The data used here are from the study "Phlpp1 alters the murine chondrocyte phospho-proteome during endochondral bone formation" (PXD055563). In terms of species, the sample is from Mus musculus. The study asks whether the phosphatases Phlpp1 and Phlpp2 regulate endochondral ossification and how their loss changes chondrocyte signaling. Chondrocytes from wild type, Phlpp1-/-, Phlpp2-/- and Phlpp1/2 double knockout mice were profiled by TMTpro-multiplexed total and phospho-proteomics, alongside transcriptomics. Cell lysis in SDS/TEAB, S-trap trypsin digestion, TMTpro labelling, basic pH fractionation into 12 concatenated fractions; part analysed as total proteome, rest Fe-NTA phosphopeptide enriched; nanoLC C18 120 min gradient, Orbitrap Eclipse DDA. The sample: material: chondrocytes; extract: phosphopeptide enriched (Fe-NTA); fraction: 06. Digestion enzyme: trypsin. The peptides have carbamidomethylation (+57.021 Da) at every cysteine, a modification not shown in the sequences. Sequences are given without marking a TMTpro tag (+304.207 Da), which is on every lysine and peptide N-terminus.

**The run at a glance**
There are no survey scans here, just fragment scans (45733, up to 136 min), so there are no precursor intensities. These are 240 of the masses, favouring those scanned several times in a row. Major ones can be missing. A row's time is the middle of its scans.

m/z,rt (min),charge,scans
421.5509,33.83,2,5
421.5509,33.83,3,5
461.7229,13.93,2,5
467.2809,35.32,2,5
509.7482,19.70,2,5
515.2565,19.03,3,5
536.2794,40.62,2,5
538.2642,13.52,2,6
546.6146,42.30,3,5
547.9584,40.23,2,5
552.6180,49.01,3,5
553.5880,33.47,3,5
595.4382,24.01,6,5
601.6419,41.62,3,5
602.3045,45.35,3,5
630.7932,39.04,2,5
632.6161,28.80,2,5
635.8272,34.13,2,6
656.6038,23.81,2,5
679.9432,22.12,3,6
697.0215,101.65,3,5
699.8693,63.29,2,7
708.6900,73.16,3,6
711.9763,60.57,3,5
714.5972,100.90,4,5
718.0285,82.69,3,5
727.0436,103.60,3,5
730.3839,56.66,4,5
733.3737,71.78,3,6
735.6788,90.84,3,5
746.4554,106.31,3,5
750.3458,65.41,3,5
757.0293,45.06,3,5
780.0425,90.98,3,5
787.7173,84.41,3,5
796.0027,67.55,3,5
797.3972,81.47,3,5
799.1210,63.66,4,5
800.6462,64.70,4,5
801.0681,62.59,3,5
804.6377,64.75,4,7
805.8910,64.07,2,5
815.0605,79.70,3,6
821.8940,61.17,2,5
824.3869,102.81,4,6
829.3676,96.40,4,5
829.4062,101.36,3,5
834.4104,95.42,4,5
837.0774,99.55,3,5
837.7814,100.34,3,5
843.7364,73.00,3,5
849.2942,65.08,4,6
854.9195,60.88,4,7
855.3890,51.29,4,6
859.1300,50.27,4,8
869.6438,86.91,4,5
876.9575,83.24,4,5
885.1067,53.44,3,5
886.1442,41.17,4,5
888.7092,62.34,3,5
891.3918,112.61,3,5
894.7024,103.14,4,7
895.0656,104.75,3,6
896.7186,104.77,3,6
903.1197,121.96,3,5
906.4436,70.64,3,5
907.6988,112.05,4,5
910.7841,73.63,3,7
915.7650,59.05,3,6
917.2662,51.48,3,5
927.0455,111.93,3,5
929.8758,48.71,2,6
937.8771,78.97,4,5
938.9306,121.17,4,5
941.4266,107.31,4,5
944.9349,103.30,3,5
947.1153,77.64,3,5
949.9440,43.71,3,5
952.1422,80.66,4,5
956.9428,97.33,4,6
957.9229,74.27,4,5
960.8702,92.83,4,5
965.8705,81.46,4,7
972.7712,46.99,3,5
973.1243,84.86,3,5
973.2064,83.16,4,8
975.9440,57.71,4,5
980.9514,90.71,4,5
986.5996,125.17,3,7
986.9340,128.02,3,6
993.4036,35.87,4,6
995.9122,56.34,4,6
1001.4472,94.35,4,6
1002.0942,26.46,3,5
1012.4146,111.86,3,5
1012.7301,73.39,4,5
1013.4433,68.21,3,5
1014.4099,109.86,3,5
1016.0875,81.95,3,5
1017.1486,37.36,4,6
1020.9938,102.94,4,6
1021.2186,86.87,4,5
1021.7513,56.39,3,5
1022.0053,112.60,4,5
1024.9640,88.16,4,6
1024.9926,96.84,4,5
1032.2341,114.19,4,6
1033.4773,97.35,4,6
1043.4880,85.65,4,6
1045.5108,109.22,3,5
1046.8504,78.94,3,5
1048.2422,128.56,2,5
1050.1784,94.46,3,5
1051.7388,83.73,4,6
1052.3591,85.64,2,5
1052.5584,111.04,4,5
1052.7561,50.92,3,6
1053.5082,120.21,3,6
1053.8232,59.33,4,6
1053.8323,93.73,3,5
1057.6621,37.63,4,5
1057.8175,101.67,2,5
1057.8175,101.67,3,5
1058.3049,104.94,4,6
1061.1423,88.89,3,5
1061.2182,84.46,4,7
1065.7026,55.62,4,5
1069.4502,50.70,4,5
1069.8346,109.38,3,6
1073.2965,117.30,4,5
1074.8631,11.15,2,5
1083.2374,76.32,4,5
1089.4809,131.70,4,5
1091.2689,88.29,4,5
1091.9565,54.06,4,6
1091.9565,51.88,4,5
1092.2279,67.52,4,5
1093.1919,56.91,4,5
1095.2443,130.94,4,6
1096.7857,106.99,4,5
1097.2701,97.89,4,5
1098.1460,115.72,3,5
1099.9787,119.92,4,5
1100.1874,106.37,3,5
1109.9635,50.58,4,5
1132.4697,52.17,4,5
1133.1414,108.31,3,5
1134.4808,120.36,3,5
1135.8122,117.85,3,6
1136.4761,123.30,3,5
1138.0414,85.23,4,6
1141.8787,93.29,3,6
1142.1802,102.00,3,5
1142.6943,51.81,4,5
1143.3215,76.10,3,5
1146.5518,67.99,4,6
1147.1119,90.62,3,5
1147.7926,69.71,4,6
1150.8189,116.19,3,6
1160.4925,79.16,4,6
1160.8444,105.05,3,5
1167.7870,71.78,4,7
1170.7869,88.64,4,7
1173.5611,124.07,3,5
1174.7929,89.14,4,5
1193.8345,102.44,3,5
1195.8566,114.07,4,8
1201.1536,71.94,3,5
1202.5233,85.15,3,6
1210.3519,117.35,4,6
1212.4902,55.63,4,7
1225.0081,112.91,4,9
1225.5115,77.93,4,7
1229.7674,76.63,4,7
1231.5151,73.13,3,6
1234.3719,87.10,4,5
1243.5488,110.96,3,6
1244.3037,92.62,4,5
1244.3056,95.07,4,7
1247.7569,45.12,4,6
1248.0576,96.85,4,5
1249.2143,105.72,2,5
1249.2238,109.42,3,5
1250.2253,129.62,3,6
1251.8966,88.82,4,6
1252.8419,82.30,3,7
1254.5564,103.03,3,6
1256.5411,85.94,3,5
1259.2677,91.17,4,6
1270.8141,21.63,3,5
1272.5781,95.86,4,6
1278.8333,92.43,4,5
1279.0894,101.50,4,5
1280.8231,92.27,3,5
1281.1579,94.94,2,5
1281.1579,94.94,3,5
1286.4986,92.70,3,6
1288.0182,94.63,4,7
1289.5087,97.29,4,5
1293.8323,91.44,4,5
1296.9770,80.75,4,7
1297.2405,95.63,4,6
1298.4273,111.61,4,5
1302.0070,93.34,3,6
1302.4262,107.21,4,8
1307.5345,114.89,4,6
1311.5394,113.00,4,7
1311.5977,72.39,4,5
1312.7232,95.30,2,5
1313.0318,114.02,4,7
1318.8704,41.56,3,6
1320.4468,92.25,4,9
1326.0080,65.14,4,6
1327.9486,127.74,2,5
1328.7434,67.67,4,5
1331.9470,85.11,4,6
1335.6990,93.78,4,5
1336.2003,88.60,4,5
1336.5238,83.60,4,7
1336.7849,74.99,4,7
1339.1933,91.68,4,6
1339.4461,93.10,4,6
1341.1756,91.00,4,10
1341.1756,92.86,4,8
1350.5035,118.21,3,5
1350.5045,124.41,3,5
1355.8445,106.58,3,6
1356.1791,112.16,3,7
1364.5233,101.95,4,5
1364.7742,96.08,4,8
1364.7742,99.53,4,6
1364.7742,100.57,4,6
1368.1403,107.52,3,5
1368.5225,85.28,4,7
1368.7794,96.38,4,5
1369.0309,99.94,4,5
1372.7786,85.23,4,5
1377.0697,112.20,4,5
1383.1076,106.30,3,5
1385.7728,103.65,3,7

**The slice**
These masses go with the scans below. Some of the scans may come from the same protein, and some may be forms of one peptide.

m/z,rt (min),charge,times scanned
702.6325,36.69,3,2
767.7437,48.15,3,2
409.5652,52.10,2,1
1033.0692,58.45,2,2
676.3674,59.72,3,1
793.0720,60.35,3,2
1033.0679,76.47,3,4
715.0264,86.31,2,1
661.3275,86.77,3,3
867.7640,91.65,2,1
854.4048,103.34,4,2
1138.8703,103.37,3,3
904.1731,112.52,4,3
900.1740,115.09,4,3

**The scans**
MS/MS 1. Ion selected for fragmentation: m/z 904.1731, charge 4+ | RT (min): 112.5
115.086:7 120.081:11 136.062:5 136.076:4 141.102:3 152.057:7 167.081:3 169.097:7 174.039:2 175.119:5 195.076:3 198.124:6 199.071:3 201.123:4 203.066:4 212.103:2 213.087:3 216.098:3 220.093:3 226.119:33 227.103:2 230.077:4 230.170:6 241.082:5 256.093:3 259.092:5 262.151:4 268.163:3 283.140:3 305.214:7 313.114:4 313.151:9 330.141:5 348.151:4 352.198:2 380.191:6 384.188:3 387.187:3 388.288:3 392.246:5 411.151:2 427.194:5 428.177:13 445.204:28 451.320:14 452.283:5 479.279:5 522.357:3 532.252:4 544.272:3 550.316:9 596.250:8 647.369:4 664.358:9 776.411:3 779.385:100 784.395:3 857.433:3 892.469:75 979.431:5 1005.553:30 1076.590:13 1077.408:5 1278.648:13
Peak assignments: {"120.081": "imm(F)", "141.102": "int PA-CO", "169.097": "int PA", "198.124": "int QP-CO", "203.066": "y2-NH3", "216.098": "int QS", "220.093": "y2", "226.119": "int QP", "227.103": "int EP", "230.077": "int ND", "283.140": "int PGQ", "305.214": "whole tag", "313.151": "int PQS", "330.141": "y3-H2O", "348.151": "y3", "380.191": "int PPGQ", "384.188": "int PTGQ", "387.187": "int LASD", "392.246": "b1", "427.194": "y4-H2O", "428.177": "y4-NH3", "445.204": "y4", "479.279": "b2", "544.272": "y5", "550.316": "b3", "664.358": "b4", "779.385": "b5", "892.469": "b6", "1005.553": "b7", "1076.590": "b8", "1278.648": "b10"}
ID: SSANDLLASDIFASEPPGQM[+15.9949]S[+79.9663]PTGQPAVPQSN
Est. probability: 0.65
Lower-ranked matches: SSANDLLASDIFAS[+79.9663]EPPGQM[+15.9949]SPTGQPAVPQSN (prob. 0.10); SSANDLLASDIFASEPPGQM[+15.9949]SPT[+79.9663]GQPAVPQSN (prob. 0.05); SSANDLLASDIFAS[+79.9663]EPP[+15.9949]GQMSPTGQPAVPQSN (prob. 0.05)
From: Disabled homolog 2 (Dab2, P98078)

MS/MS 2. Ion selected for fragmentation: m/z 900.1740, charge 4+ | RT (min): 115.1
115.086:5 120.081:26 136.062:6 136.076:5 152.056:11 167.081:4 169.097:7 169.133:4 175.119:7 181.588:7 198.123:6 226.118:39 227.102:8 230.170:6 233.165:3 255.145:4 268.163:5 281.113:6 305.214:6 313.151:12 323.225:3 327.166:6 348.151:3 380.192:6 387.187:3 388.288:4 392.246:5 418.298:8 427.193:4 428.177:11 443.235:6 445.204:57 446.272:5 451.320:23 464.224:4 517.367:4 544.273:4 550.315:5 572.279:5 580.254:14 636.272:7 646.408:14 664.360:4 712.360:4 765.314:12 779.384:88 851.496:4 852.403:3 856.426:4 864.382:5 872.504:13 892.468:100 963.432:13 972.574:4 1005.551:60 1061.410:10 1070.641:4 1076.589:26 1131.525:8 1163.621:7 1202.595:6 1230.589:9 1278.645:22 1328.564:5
Peak assignments: {"120.081": "imm(F)", "169.097": "int PA", "198.123": "int QP-CO", "226.118": "int QP", "227.102": "int EP", "268.163": "int PAV", "305.214": "whole tag", "313.151": "int PQS", "348.151": "y3", "380.192": "int PPGQ", "387.187": "int LASD", "392.246": "b1", "427.193": "y4-H2O", "428.177": "y4-NH3", "445.204": "y4", "544.273": "y5", "550.315": "b3", "664.360": "b4", "712.360": "y7", "779.384": "b5", "892.468": "b6", "1005.551": "b7", "1076.589": "b8", "1163.621": "b9", "1278.645": "b10"}
ID: SSANDLLASDIFASEPPGQMS[+79.9663]PTGQPAVPQSN
Est. probability: 0.75
Lower-ranked matches: SSANDLLASDIFASEPPGQMSPT[+79.9663]GQPAVPQSN (prob. 0.10); SSANDLLASDIFAS[+79.9663]EPPGQMSPTGQPAVPQSN (prob. 0.05)
From: Disabled homolog 2 (Dab2, P98078)

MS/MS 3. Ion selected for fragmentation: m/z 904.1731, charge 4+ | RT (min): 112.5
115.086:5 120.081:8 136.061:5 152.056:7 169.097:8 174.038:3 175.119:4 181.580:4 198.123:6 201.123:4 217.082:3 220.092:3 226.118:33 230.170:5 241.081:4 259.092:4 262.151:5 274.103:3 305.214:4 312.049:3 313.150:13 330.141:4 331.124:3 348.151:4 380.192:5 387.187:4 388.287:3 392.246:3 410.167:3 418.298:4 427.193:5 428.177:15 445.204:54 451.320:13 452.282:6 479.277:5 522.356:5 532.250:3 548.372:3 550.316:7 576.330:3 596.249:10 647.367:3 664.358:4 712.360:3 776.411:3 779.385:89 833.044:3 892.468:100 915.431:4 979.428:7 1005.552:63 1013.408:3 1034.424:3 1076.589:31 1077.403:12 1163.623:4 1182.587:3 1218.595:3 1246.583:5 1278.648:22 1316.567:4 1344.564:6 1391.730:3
Peak assignments: {"120.081": "imm(F)", "169.097": "int PA", "198.123": "int QP-CO", "217.082": "int SE", "220.092": "y2", "226.118": "int QP", "274.103": "int ASD", "305.214": "whole tag", "313.150": "int PQS", "330.141": "y3-H2O", "331.124": "y3-NH3", "348.151": "y3", "380.192": "int PPGQ", "387.187": "int LASD", "392.246": "b1", "427.193": "y4-H2O", "428.177": "y4-NH3", "445.204": "y4", "479.277": "b2", "550.316": "b3", "664.358": "b4", "712.360": "y7", "779.385": "b5", "892.468": "b6", "1005.552": "b7", "1076.589": "b8", "1163.623": "b9", "1278.648": "b10", "1391.730": "b11"}
ID: SSANDLLASDIFASEPPGQM[+15.9949]S[+79.9663]PTGQPAVPQSN
Est. probability: 0.60
Lower-ranked matches: SSANDLLASDIFAS[+79.9663]EPPGQM[+15.9949]SPTGQPAVPQSN (prob. 0.15); SSANDLLASDIFAS[+79.9663]EPP[+15.9949]GQMSPTGQPAVPQSN (prob. 0.10); SSANDLLASDIFASEPPGQM[+15.9949]SPT[+79.9663]GQPAVPQSN (prob. 0.05)
From: Disabled homolog 2 (Dab2, P98078)

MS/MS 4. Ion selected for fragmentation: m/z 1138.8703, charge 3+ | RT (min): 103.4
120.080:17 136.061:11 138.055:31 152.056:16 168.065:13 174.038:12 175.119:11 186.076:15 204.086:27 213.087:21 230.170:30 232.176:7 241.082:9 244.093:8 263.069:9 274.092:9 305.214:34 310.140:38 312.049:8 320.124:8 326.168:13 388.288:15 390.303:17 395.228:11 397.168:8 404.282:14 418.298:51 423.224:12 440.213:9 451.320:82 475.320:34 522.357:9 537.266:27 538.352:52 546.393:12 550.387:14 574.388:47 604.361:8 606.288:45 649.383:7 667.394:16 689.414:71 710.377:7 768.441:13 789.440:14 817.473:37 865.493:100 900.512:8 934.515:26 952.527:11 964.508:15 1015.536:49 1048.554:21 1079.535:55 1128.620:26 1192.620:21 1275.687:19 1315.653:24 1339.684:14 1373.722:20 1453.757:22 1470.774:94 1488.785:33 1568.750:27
Peak assignments: {"120.080": "imm(F)", "213.087": "int PD", "244.093": "int DQ", "263.069": "int M[+15.9949]D", "305.214": "whole tag", "310.140": "int PPD", "320.124": "int FGD", "326.168": "int PDL", "390.303": "a1", "418.298": "b1", "423.224": "int PPDL", "440.213": "int PDLN", "451.320": "y1", "475.320": "b2", "537.266": "int PPDLN", "538.352": "y2", "546.393": "a3", "574.388": "b3", "649.383": "y3-H2O", "667.394": "y3", "689.414": "b4", "768.441": "y4", "817.473": "b5", "865.493": "y5", "900.512": "b6-CH4SO", "934.515": "y6-H3PO4", "964.508": "b6", "1015.536": "b7-CH4SO", "1048.554": "y7-H3PO4", "1079.535": "b7", "1128.620": "b8-CH4SO", "1192.620": "b8", "1275.687": "b9-CH4SO", "1339.684": "b9", "1373.722": "y10-H3PO4", "1470.774": "y11-H3PO4", "1568.750": "y11"}
ID: LGVDQM[+15.9949]DLFGDM[+15.9949]STPPDLNS[+79.9663]PTESK
Est. probability: 0.95
From: Disabled homolog 2 (Dab2, P98078)

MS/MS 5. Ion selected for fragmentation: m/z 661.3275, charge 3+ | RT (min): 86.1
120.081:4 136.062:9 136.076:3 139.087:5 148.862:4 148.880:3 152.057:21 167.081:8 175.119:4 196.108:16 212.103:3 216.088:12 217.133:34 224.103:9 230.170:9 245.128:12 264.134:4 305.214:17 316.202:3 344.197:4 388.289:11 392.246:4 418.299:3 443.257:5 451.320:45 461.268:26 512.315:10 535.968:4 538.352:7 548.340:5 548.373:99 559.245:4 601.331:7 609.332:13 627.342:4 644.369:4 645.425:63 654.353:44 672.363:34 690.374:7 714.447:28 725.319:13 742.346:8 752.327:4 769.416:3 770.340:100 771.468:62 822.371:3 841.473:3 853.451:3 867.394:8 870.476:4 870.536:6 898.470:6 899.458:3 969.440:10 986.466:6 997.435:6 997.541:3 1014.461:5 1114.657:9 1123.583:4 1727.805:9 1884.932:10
Peak assignments: {"120.081": "imm(F)", "212.103": "int PN", "217.133": "int PF-CO", "245.128": "int PF", "305.214": "whole tag", "344.197": "int PFV", "392.246": "b1", "451.320": "y1", "461.268": "b2-H3PO4", "548.373": "y2", "559.245": "b2", "645.425": "y3", "672.363": "b4-H3PO4", "714.447": "y4-H3PO4", "742.346": "a4", "752.327": "b4-H2O", "769.416": "b5-H3PO4", "770.340": "b4", "771.468": "y5-H3PO4", "867.394": "b5", "870.536": "y6-H3PO4", "986.466": "a6", "997.435": "b6-NH3", "1014.461": "b6", "1114.657": "y8-H3PO4"}
ID: SS[+79.9663]PNPFVGS[+79.9663]PPK
Est. probability: 0.99
From: Disabled homolog 2 (Dab2, P98078)

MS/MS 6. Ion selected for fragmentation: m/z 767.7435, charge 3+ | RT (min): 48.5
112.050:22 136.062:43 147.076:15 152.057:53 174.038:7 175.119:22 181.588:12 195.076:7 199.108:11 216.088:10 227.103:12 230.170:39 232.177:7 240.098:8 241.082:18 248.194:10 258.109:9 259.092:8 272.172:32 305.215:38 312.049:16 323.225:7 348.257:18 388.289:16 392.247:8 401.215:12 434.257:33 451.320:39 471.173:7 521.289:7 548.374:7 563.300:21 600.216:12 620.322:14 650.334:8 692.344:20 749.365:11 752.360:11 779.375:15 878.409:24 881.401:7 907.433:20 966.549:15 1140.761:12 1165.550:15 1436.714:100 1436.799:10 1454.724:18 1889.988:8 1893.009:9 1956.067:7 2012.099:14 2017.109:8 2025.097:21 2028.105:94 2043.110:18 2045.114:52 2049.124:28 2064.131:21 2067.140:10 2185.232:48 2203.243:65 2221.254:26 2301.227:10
Peak assignments: {"305.215": "whole tag", "392.247": "b1", "451.320": "y1", "521.289": "b2", "650.334": "b3", "779.375": "b4", "907.433": "b5", "1140.761": "y5", "2301.227": "p"}
ID: SEEEQSS[+79.9663]ASVKK
Est. probability: 0.55
Lower-ranked matches: SEEEQS[+79.9663]SASVKK (prob. 0.35); another sequence or form (prob. 0.10)
From: Heterogeneous nuclear ribonucleoproteins C1/C2 (Hnrnpc, Q9Z204)

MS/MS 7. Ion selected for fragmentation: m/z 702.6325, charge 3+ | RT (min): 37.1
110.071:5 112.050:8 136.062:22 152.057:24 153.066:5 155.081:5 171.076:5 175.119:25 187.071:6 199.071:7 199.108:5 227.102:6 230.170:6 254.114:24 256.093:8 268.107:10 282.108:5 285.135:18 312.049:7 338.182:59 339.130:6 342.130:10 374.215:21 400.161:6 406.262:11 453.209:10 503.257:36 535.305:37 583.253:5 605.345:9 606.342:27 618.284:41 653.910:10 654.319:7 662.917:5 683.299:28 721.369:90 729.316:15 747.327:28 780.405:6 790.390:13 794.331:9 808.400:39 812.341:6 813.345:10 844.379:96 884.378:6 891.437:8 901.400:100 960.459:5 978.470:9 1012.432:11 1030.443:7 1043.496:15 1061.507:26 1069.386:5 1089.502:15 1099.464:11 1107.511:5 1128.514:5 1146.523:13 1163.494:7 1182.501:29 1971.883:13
Peak assignments: {"155.081": "int GP", "175.119": "y1", "187.071": "int AD", "199.108": "int PE-CO", "227.102": "int PE", "342.130": "int PED", "374.215": "y3", "406.262": "b1", "503.257": "y4", "535.305": "b2", "606.342": "b3", "618.284": "y5", "721.369": "b4", "729.316": "y6-H2O", "747.327": "y6", "780.405": "a5", "790.390": "b5-H2O", "808.400": "b5", "844.379": "y7", "884.378": "y8-NH3", "891.437": "b6-H2O", "901.400": "y8", "978.470": "b7-H3PO4", "1012.432": "y9-H2O", "1030.443": "y9", "1099.464": "y10-H3PO4", "1107.511": "b8-H3PO4"}
ID: TEADSTS[+79.9663]EGPEDEAQR
Est. probability: 0.90
Lower-ranked matches: TEADST[+79.9663]SEGPEDEAQR (prob. 0.05)
From: Inverted formin-2 (Inf2, Q0GNC1)

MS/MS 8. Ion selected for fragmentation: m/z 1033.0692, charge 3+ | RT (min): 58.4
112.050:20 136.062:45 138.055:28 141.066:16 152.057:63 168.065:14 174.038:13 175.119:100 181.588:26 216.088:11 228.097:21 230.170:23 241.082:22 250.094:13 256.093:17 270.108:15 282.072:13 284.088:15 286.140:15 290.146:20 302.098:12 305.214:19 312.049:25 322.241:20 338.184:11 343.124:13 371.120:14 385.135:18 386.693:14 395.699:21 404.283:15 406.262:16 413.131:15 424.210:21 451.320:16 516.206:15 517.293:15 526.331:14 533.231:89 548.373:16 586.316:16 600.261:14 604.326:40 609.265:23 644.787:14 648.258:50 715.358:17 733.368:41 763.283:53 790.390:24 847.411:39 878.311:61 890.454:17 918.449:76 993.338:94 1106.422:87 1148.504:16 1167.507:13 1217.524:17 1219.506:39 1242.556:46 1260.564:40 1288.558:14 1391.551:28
Peak assignments: {"175.119": "y1", "286.140": "int GDL", "290.146": "y2", "302.098": "int ADD", "305.214": "whole tag", "516.206": "y4-NH3", "533.231": "y4", "648.258": "y5", "763.283": "y6", "878.311": "y7", "993.338": "y8", "1106.422": "y9", "1219.506": "y10", "1391.551": "y12"}
ID: MES[+79.9663]EAGADDSAEEGDLLDDDDNEDR
Est. probability: 0.85
Lower-ranked matches: another sequence or form (prob. 0.15)
From: Heterogeneous nuclear ribonucleoproteins C1/C2 (Hnrnpc, Q9Z204)

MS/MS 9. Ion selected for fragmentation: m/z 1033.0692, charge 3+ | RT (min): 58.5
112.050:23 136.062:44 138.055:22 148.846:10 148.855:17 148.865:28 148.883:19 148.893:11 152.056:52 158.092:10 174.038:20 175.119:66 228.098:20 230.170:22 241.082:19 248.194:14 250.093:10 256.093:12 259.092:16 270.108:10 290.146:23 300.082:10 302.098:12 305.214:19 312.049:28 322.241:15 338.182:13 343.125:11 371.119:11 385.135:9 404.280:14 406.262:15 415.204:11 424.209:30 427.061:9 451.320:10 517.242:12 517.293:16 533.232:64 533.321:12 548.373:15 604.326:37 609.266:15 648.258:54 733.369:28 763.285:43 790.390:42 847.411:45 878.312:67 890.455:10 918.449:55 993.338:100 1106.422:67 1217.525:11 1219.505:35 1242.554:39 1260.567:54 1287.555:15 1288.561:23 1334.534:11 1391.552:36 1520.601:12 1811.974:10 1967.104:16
Same precursor as scan 8 and at about the same time. Recurring here: that scan's y4, y5, y6, y7, y8, y9, y10 and y12.
Peak assignments: {"158.092": "y1-NH3", "175.119": "y1", "290.146": "y2", "302.098": "int ADD", "305.214": "whole tag", "533.232": "y4", "648.258": "y5", "763.285": "y6", "878.312": "y7", "993.338": "y8", "1106.422": "y9", "1219.505": "y10", "1334.534": "y11", "1391.552": "y12", "1520.601": "y13"}
ID: MES[+79.9663]EAGADDSAEEGDLLDDDDNEDR
Est. probability: 0.95
Lower-ranked matches: MESEAGADDS[+79.9663]AEEGDLLDDDDNEDR (prob. 0.05)
From: Heterogeneous nuclear ribonucleoproteins C1/C2 (Hnrnpc, Q9Z204)

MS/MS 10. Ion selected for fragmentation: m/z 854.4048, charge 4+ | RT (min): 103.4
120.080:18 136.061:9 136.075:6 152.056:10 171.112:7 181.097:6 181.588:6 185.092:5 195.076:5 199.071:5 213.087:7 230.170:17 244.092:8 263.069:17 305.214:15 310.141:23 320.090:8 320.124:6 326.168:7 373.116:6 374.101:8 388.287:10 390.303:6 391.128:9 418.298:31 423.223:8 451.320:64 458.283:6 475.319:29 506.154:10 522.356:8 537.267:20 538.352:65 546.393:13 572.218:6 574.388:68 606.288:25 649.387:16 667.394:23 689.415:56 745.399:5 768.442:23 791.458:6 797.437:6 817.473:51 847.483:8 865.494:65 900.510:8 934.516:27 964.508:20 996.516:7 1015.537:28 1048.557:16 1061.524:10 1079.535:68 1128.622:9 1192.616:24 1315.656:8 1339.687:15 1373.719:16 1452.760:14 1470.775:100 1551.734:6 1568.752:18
The same neutral mass as scan 4, at another charge and at about the same time. Recurring here: that scan's b8, b9, y1, y2, y3, y4, y5 and y11.
Peak assignments: {"120.080": "imm(F)", "185.092": "int PD-CO", "213.087": "int PD", "244.092": "int DQ", "263.069": "int M[+15.9949]D", "305.214": "whole tag", "310.141": "int PPD", "320.090": "int GDM[+15.9949]", "320.124": "int FGD", "390.303": "a1", "391.128": "int DQM[+15.9949]", "418.298": "b1", "423.223": "int PPDL", "451.320": "y1", "475.319": "b2", "506.154": "int DQM[+15.9949]D", "537.267": "int PPDLN", "538.352": "y2", "546.393": "a3", "574.388": "b3", "649.387": "y3-H2O", "667.394": "y3", "689.415": "b4", "768.442": "y4", "817.473": "b5", "847.483": "y5-H2O", "865.494": "y5", "900.510": "b6-CH4SO", "934.516": "y6-H3PO4", "964.508": "b6", "1015.537": "b7-CH4SO", "1048.557": "y7-H3PO4", "1061.524": "b7-H2O", "1079.535": "b7", "1128.622": "b8-CH4SO", "1192.616": "b8", "1339.687": "b9", "1373.719": "y10-H3PO4", "1470.775": "y11-H3PO4", "1551.734": "y11-NH3", "1568.752": "y11"}
ID: LGVDQM[+15.9949]DLFGDM[+15.9949]STPPDLNS[+79.9663]PTESK
Est. probability: 0.99
From: Disabled homolog 2 (Dab2, P98078)

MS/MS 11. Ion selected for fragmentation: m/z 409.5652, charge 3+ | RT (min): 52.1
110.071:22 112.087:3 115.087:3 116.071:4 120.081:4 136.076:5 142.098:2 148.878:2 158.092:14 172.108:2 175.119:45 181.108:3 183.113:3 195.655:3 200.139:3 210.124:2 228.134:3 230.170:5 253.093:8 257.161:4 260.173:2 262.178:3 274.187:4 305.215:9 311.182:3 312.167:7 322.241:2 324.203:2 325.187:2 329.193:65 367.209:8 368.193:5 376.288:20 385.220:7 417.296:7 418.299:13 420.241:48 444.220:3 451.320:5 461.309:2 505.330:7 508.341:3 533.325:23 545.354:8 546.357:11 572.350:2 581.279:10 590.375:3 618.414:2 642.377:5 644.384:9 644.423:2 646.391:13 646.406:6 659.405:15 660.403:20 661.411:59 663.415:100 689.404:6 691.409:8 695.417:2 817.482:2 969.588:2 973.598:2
Peak assignments: {"110.071": "imm(H)", "112.087": "imm(R-NH3)", "158.092": "y1-NH3", "175.119": "y1", "305.215": "whole tag", "311.182": "y3-H2O", "312.167": "y3-NH3", "329.193": "y3", "420.241": "b1", "444.220": "y4", "505.330": "a2", "533.325": "b2", "581.279": "y5", "618.414": "a3", "646.406": "b3"}
ID: DIIHDPGR
Est. probability: 0.99
From: Large ribosomal subunit protein uL2 (Rpl8, P62918)

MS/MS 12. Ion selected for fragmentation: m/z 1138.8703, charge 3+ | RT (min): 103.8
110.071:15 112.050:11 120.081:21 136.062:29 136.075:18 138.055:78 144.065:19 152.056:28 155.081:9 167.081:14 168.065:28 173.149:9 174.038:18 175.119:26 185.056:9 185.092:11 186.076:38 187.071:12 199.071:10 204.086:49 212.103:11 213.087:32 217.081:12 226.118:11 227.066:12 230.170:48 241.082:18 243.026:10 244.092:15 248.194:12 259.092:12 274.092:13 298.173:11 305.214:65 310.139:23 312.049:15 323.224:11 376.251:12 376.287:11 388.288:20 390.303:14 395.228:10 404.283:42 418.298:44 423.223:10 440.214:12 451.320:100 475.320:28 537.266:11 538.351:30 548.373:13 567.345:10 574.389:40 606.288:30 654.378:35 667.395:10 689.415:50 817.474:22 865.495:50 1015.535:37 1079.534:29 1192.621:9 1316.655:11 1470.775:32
Same precursor as scan 4 and at about the same time. Shared peaks include scan 4's b4, b5, b7, b8, y1, y2, y3 and y5.
Peak assignments: {"120.081": "imm(F)", "305.214": "whole tag", "310.139": "int PPD", "390.303": "a1", "418.298": "b1", "423.223": "int PPDL", "440.214": "int PDLN", "451.320": "y1", "475.320": "b2", "537.266": "int PPDLN", "538.351": "y2", "574.389": "b3", "667.395": "y3", "689.415": "b4", "817.474": "b5", "865.495": "y5", "1015.535": "b7-CH4SO", "1079.534": "b7", "1192.621": "b8", "1470.775": "y11-H3PO4"}
ID: LGVDQM[+15.9949]DLFGDM[+15.9949]STPPDLNS[+79.9663]PTESK
Est. probability: 0.95
From: Disabled homolog 2 (Dab2, P98078)

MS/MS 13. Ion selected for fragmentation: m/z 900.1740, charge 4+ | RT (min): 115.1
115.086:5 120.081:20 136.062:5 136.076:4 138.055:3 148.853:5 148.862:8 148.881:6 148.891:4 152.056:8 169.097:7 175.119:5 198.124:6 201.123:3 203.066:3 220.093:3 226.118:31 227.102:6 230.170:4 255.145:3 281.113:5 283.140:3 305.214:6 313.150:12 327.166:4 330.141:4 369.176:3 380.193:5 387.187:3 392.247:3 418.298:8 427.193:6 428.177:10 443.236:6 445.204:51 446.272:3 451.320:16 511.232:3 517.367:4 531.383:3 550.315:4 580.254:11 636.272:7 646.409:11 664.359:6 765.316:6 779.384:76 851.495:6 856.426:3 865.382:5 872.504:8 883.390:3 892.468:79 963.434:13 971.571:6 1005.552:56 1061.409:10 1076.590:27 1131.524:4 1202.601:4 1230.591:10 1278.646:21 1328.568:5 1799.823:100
Peak assignments: {"120.081": "imm(F)", "169.097": "int PA", "198.124": "int QP-CO", "203.066": "y2-NH3", "220.093": "y2", "226.118": "int QP", "227.102": "int EP", "283.140": "int PGQ", "305.214": "whole tag", "313.150": "int PQS", "330.141": "y3-H2O", "380.193": "int PPGQ", "387.187": "int LASD", "392.247": "b1", "427.193": "y4-H2O", "428.177": "y4-NH3", "445.204": "y4", "511.232": "int PPGQM", "550.315": "b3", "664.359": "b4", "779.384": "b5", "892.468": "b6", "1005.552": "b7", "1076.590": "b8", "1278.646": "b10"}
ID: SSANDLLASDIFASEPPGQMS[+79.9663]PTGQPAVPQSN
Est. probability: 0.75
Lower-ranked matches: SSANDLLASDIFASEPPGQMSPT[+79.9663]GQPAVPQSN (prob. 0.10); SSANDLLASDIFAS[+79.9663]EPPGQMSPTGQPAVPQSN (prob. 0.05)
From: Disabled homolog 2 (Dab2, P98078)

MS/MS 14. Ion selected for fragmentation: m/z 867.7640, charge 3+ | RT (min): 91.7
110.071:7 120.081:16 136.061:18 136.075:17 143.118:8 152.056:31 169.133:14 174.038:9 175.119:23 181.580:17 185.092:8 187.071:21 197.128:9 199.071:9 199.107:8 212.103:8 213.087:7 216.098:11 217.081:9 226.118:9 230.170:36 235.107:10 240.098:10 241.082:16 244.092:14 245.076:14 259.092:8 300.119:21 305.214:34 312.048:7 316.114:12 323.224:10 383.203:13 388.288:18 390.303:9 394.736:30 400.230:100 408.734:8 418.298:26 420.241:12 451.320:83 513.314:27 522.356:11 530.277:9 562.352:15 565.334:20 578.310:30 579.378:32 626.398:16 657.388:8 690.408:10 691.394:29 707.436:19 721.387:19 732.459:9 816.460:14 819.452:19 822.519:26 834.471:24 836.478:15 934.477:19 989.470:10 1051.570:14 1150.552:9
Peak assignments: {"120.081": "imm(F)", "244.092": "int GEG", "305.214": "whole tag", "390.303": "a1", "418.298": "b1", "451.320": "y1", "562.352": "y2-NH3", "565.334": "b2", "579.378": "y2", "690.408": "y3-NH3", "707.436": "y3", "721.387": "b4-H3PO4", "819.452": "y4-NH3", "834.471": "b5-H3PO4", "836.478": "y4", "989.470": "b6", "1051.570": "y6"}
ID: IM[+15.9949]SS[+79.9663]IGEGIDFSQEQQK
Est. probability: 0.60
Lower-ranked matches: IM[+15.9949]S[+79.9663]SIGEGIDFSQEQQK (prob. 0.35)
From: Ankyrin repeat and SAM domain-containing protein 1A (Anks1a, P59672)

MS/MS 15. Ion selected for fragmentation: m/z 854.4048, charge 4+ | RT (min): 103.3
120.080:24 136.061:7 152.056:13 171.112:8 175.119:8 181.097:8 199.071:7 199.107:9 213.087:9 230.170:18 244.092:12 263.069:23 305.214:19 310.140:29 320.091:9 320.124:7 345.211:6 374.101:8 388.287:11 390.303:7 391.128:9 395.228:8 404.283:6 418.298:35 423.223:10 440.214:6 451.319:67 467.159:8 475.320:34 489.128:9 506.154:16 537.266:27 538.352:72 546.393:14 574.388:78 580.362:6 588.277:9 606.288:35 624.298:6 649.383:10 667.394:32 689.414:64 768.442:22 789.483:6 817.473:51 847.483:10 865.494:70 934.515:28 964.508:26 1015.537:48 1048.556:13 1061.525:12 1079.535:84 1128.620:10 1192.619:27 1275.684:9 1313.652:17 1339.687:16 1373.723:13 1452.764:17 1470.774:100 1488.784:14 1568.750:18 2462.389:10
The same precursor as scan 10 and at about the same time. Shared peaks include that scan's b8, b9, y1, y2, y3, y4, y5 and y11.
Peak assignments: {"120.080": "imm(F)", "171.112": "int TP-CO", "181.097": "int TP-H2O", "199.107": "int TP", "213.087": "int PD", "244.092": "int DQ", "263.069": "int M[+15.9949]D", "305.214": "whole tag", "310.140": "int PPD", "320.091": "int GDM[+15.9949]", "320.124": "int FGD", "390.303": "a1", "391.128": "int DQM[+15.9949]", "418.298": "b1", "423.223": "int PPDL", "440.214": "int PDLN", "451.319": "y1", "467.159": "int FGDM[+15.9949]", "475.320": "b2", "506.154": "int DQM[+15.9949]D", "537.266": "int PPDLN", "538.352": "y2", "546.393": "a3", "574.388": "b3", "649.383": "y3-H2O", "667.394": "y3", "689.414": "b4", "768.442": "y4", "789.483": "a5", "817.473": "b5", "847.483": "y5-H2O", "865.494": "y5", "934.515": "y6-H3PO4", "964.508": "b6", "1015.537": "b7-CH4SO", "1048.556": "y7-H3PO4", "1061.525": "b7-H2O", "1079.535": "b7", "1128.620": "b8-CH4SO", "1192.619": "b8", "1275.684": "b9-CH4SO", "1339.687": "b9", "1373.723": "y10-H3PO4", "1470.774": "y11-H3PO4", "1568.750": "y11"}
ID: LGVDQM[+15.9949]DLFGDM[+15.9949]STPPDLNS[+79.9663]PTESK
Est. probability: 0.99
From: Disabled homolog 2 (Dab2, P98078)

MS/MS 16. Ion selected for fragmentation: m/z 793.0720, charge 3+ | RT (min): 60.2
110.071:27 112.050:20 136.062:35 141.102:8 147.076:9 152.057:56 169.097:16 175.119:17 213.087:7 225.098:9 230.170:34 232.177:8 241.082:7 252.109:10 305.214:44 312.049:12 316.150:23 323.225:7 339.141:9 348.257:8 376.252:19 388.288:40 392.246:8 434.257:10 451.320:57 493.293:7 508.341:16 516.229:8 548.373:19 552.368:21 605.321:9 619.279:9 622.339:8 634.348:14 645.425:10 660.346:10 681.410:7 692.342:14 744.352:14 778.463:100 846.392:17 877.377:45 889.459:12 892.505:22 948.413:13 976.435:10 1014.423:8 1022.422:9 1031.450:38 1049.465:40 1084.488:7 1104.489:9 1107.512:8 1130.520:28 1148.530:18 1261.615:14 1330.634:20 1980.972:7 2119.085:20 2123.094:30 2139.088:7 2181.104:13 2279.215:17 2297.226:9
Peak assignments: {"110.071": "imm(H)", "225.098": "int SH", "252.109": "int HN", "305.214": "whole tag", "339.141": "int SHN", "348.257": "a1", "376.252": "b1", "451.320": "y1", "552.368": "y2", "634.348": "b4", "681.410": "y3", "778.463": "y4", "877.377": "b5", "892.505": "y5", "948.413": "b6", "1031.450": "b7-H2O", "1049.465": "b7", "1130.520": "b8-H2O", "1148.530": "b8", "1261.615": "b9", "1330.634": "b10-H2O"}
ID: ASGNY[+79.9663]ATVISHNPETK
Est. probability: 0.99
From: Large ribosomal subunit protein uL2 (Rpl8, P62918)

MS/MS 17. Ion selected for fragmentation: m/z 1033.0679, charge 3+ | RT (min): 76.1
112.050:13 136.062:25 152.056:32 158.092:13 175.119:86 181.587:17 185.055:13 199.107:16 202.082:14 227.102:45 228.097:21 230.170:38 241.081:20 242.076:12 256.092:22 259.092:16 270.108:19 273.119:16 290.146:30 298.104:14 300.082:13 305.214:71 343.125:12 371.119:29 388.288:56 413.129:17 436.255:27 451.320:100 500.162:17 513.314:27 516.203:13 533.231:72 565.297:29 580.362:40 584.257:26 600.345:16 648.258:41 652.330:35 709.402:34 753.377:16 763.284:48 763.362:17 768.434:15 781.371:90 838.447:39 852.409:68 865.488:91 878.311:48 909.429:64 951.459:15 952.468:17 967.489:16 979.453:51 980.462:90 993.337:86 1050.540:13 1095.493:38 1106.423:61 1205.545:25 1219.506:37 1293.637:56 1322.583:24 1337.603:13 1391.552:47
Same precursor as scan 8, but 18 min later. A modification may sit on another residue here, which would move the fragments between the two sites. The peaks in common include that scan's y4, y5, y6, y7, y8, y9, y10 and y12.
Peak assignments: {"158.092": "y1-NH3", "175.119": "y1", "241.081": "int EE-H2O", "259.092": "int EE", "273.119": "y2-NH3", "290.146": "y2", "305.214": "whole tag", "436.255": "b1", "516.203": "y4-NH3", "533.231": "y4", "565.297": "b2", "648.258": "y5", "652.330": "b3", "753.377": "a4", "763.284": "y6", "763.362": "b4-H2O", "781.371": "b4", "852.409": "b5", "878.311": "y7", "909.429": "b6", "952.468": "a7", "980.462": "b7", "993.337": "y8", "1095.493": "b8", "1106.423": "y9", "1219.506": "y10", "1391.552": "y12"}
ID: MESEAGADDS[+79.9663]AEEGDLLDDDDNEDR
Est. probability: 0.99
From: Heterogeneous nuclear ribonucleoproteins C1/C2 (Hnrnpc, Q9Z204)

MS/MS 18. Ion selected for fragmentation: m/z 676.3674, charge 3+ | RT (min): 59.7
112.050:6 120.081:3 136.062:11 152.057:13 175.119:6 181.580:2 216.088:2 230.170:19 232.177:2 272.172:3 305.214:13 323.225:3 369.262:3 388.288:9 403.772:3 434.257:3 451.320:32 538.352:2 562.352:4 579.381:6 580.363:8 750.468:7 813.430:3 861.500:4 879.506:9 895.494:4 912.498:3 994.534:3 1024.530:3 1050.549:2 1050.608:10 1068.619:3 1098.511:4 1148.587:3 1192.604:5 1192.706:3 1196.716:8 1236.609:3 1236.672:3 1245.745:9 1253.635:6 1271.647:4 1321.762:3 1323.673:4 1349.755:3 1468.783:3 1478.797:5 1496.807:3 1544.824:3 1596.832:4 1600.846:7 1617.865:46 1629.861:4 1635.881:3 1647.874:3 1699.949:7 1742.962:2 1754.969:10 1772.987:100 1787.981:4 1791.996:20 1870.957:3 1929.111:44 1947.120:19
Peak assignments: {"305.214": "whole tag", "369.262": "b1^2", "403.772": "b2-H3PO4^2", "451.320": "y1", "562.352": "y2-H2O", "580.363": "y2", "750.468": "y4", "861.500": "y5-H2O", "879.506": "y5", "994.534": "y6", "1050.608": "b4-H3PO4", "1148.587": "b4", "1192.604": "y8-H3PO4", "1236.672": "b6-H3PO4", "1349.755": "b7-H3PO4", "1478.797": "b8-H3PO4"}
ID: KS[+79.9663]EDEGLEK
Est. probability: 0.85
Lower-ranked matches: KS[+79.9663]EDEGIEK (prob. 0.15)
From: Expressed sequence AA414768 (AA414768, A0ABJ3HP67)

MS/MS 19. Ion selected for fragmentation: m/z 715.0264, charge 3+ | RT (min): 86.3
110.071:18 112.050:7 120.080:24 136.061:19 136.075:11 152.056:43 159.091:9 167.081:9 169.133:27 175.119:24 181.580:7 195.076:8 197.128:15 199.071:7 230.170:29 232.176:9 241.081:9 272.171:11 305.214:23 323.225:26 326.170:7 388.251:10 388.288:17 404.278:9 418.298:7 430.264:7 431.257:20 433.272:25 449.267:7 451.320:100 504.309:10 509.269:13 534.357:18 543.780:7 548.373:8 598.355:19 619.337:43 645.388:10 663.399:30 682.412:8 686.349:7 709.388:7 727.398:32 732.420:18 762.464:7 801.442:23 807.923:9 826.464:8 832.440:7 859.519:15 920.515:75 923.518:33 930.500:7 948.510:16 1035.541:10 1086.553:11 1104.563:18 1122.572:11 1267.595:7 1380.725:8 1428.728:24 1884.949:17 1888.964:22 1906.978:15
Peak assignments: {"120.080": "imm(F)", "305.214": "whole tag", "326.170": "int PVE", "433.272": "b1", "451.320": "y1", "504.309": "b2", "534.357": "y2-CH4SO", "598.355": "y2", "619.337": "b3", "663.399": "y3-CH4SO", "709.388": "y3-H2O", "727.398": "y3", "732.420": "b4", "762.464": "y4-CH4SO", "801.442": "b5-H3PO4", "826.464": "y4", "859.519": "y5-CH4SO", "923.518": "y5", "948.510": "b6-H3PO4", "1035.541": "b7-H3PO4", "1122.572": "b8-H3PO4"}
ID: QADLS[+79.9663]FSSPVEM[+15.9949]K
Est. probability: 0.80
Lower-ranked matches: QADLSFSS[+79.9663]PVEM[+15.9949]K (prob. 0.15); QADLSFS[+79.9663]SPVEM[+15.9949]K (prob. 0.05)
From: Heterogeneous nuclear ribonucleoproteins C1/C2 (Hnrnpc, Q9Z204)

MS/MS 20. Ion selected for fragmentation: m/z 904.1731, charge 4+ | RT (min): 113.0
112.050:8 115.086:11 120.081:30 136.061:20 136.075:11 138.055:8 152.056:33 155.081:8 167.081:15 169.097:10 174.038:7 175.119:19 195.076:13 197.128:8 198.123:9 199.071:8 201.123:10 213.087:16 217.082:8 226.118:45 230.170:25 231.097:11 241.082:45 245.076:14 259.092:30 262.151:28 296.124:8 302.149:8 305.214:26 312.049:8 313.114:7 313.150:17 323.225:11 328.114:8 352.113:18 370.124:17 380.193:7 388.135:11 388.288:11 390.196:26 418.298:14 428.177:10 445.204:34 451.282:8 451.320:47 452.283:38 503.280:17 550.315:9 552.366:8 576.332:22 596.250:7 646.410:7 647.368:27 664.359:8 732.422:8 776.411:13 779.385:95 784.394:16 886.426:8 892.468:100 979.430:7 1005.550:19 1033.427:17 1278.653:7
Peak assignments: {"120.081": "imm(F)", "305.214": "whole tag", "313.150": "int PQS", "380.193": "int PPGQ", "428.177": "y4-NH3", "445.204": "y4", "451.282": "a2", "550.315": "b3", "664.359": "b4", "779.385": "b5", "892.468": "b6", "1005.550": "b7", "1278.653": "b10"}
ID: SSANDLLASDIFASEPPGQM[+15.9949]S[+79.9663]PTGQPAVPQSN
Est. probability: 0.25
Lower-ranked matches: SSANDLLASDIFASEPP[+15.9949]GQMS[+79.9663]PTGQPAVPQSN (prob. 0.20); another sequence or form (prob. 0.55)
From: Disabled homolog 2 (Dab2, P98078), if the peptide is right

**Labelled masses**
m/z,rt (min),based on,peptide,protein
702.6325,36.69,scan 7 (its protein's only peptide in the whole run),TEADSTS[+79.9663]EGPEDEAQR (site uncertain),Inf2 (rests on one peptide)
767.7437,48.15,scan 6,SEEEQSS[+79.9663]ASVKK (site uncertain),Hnrnpc
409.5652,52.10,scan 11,DIIHDPGR,Rpl8
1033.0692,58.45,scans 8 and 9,MES[+79.9663]EAGADDSAEEGDLLDDDDNEDR (site uncertain),Hnrnpc
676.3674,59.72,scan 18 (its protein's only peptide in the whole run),KS[+79.9663]EDEGLEK,Expressed sequence AA414768 (A0ABJ3HP67) (rests on one peptide)
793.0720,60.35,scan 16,ASGNY[+79.9663]ATVISHNPETK,Rpl8
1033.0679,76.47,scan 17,MESEAGADDS[+79.9663]AEEGDLLDDDDNEDR,Hnrnpc
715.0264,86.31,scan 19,QADLS[+79.9663]FSSPVEM[+15.9949]K (site uncertain),Hnrnpc
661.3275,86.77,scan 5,SS[+79.9663]PNPFVGS[+79.9663]PPK,Dab2
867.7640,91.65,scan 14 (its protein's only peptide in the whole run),IM[+15.9949]SS[+79.9663]IGEGIDFSQEQQK (site uncertain),Anks1a (rests on one peptide)
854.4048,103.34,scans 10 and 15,LGVDQM[+15.9949]DLFGDM[+15.9949]STPPDLNS[+79.9663]PTESK,Dab2
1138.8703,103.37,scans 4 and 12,LGVDQM[+15.9949]DLFGDM[+15.9949]STPPDLNS[+79.9663]PTESK,Dab2
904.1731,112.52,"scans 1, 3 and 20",SSANDLLASDIFASEPPGQM[+15.9949]S[+79.9663]PTGQPAVPQSN (site uncertain),Dab2
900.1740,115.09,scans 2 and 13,SSANDLLASDIFASEPPGQMS[+79.9663]PTGQPAVPQSN (site uncertain),Dab2

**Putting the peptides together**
- Scans 1, 2, 3, 4, 5, 10, 12, 13 and 15: 3 peptides of Disabled homolog 2 (Dab2, P98078). These scans cover residues 208-232, 393-404 and 448-479 of its 766 residues. Scan 20 may belong here too.
- Scans 6, 8, 9, 17 and 19: 3 peptides of Heterogeneous nuclear ribonucleoproteins C1/C2 (Hnrnpc, Q9Z204). These scans cover residues 225-237, 241-252 and 259-283 of its 313 residues.
- Scans 11 and 16: 2 peptides of Large ribosomal subunit protein uL2 (Rpl8, P62918). These scans cover residues 47-54 and 129-144 of its 257 residues.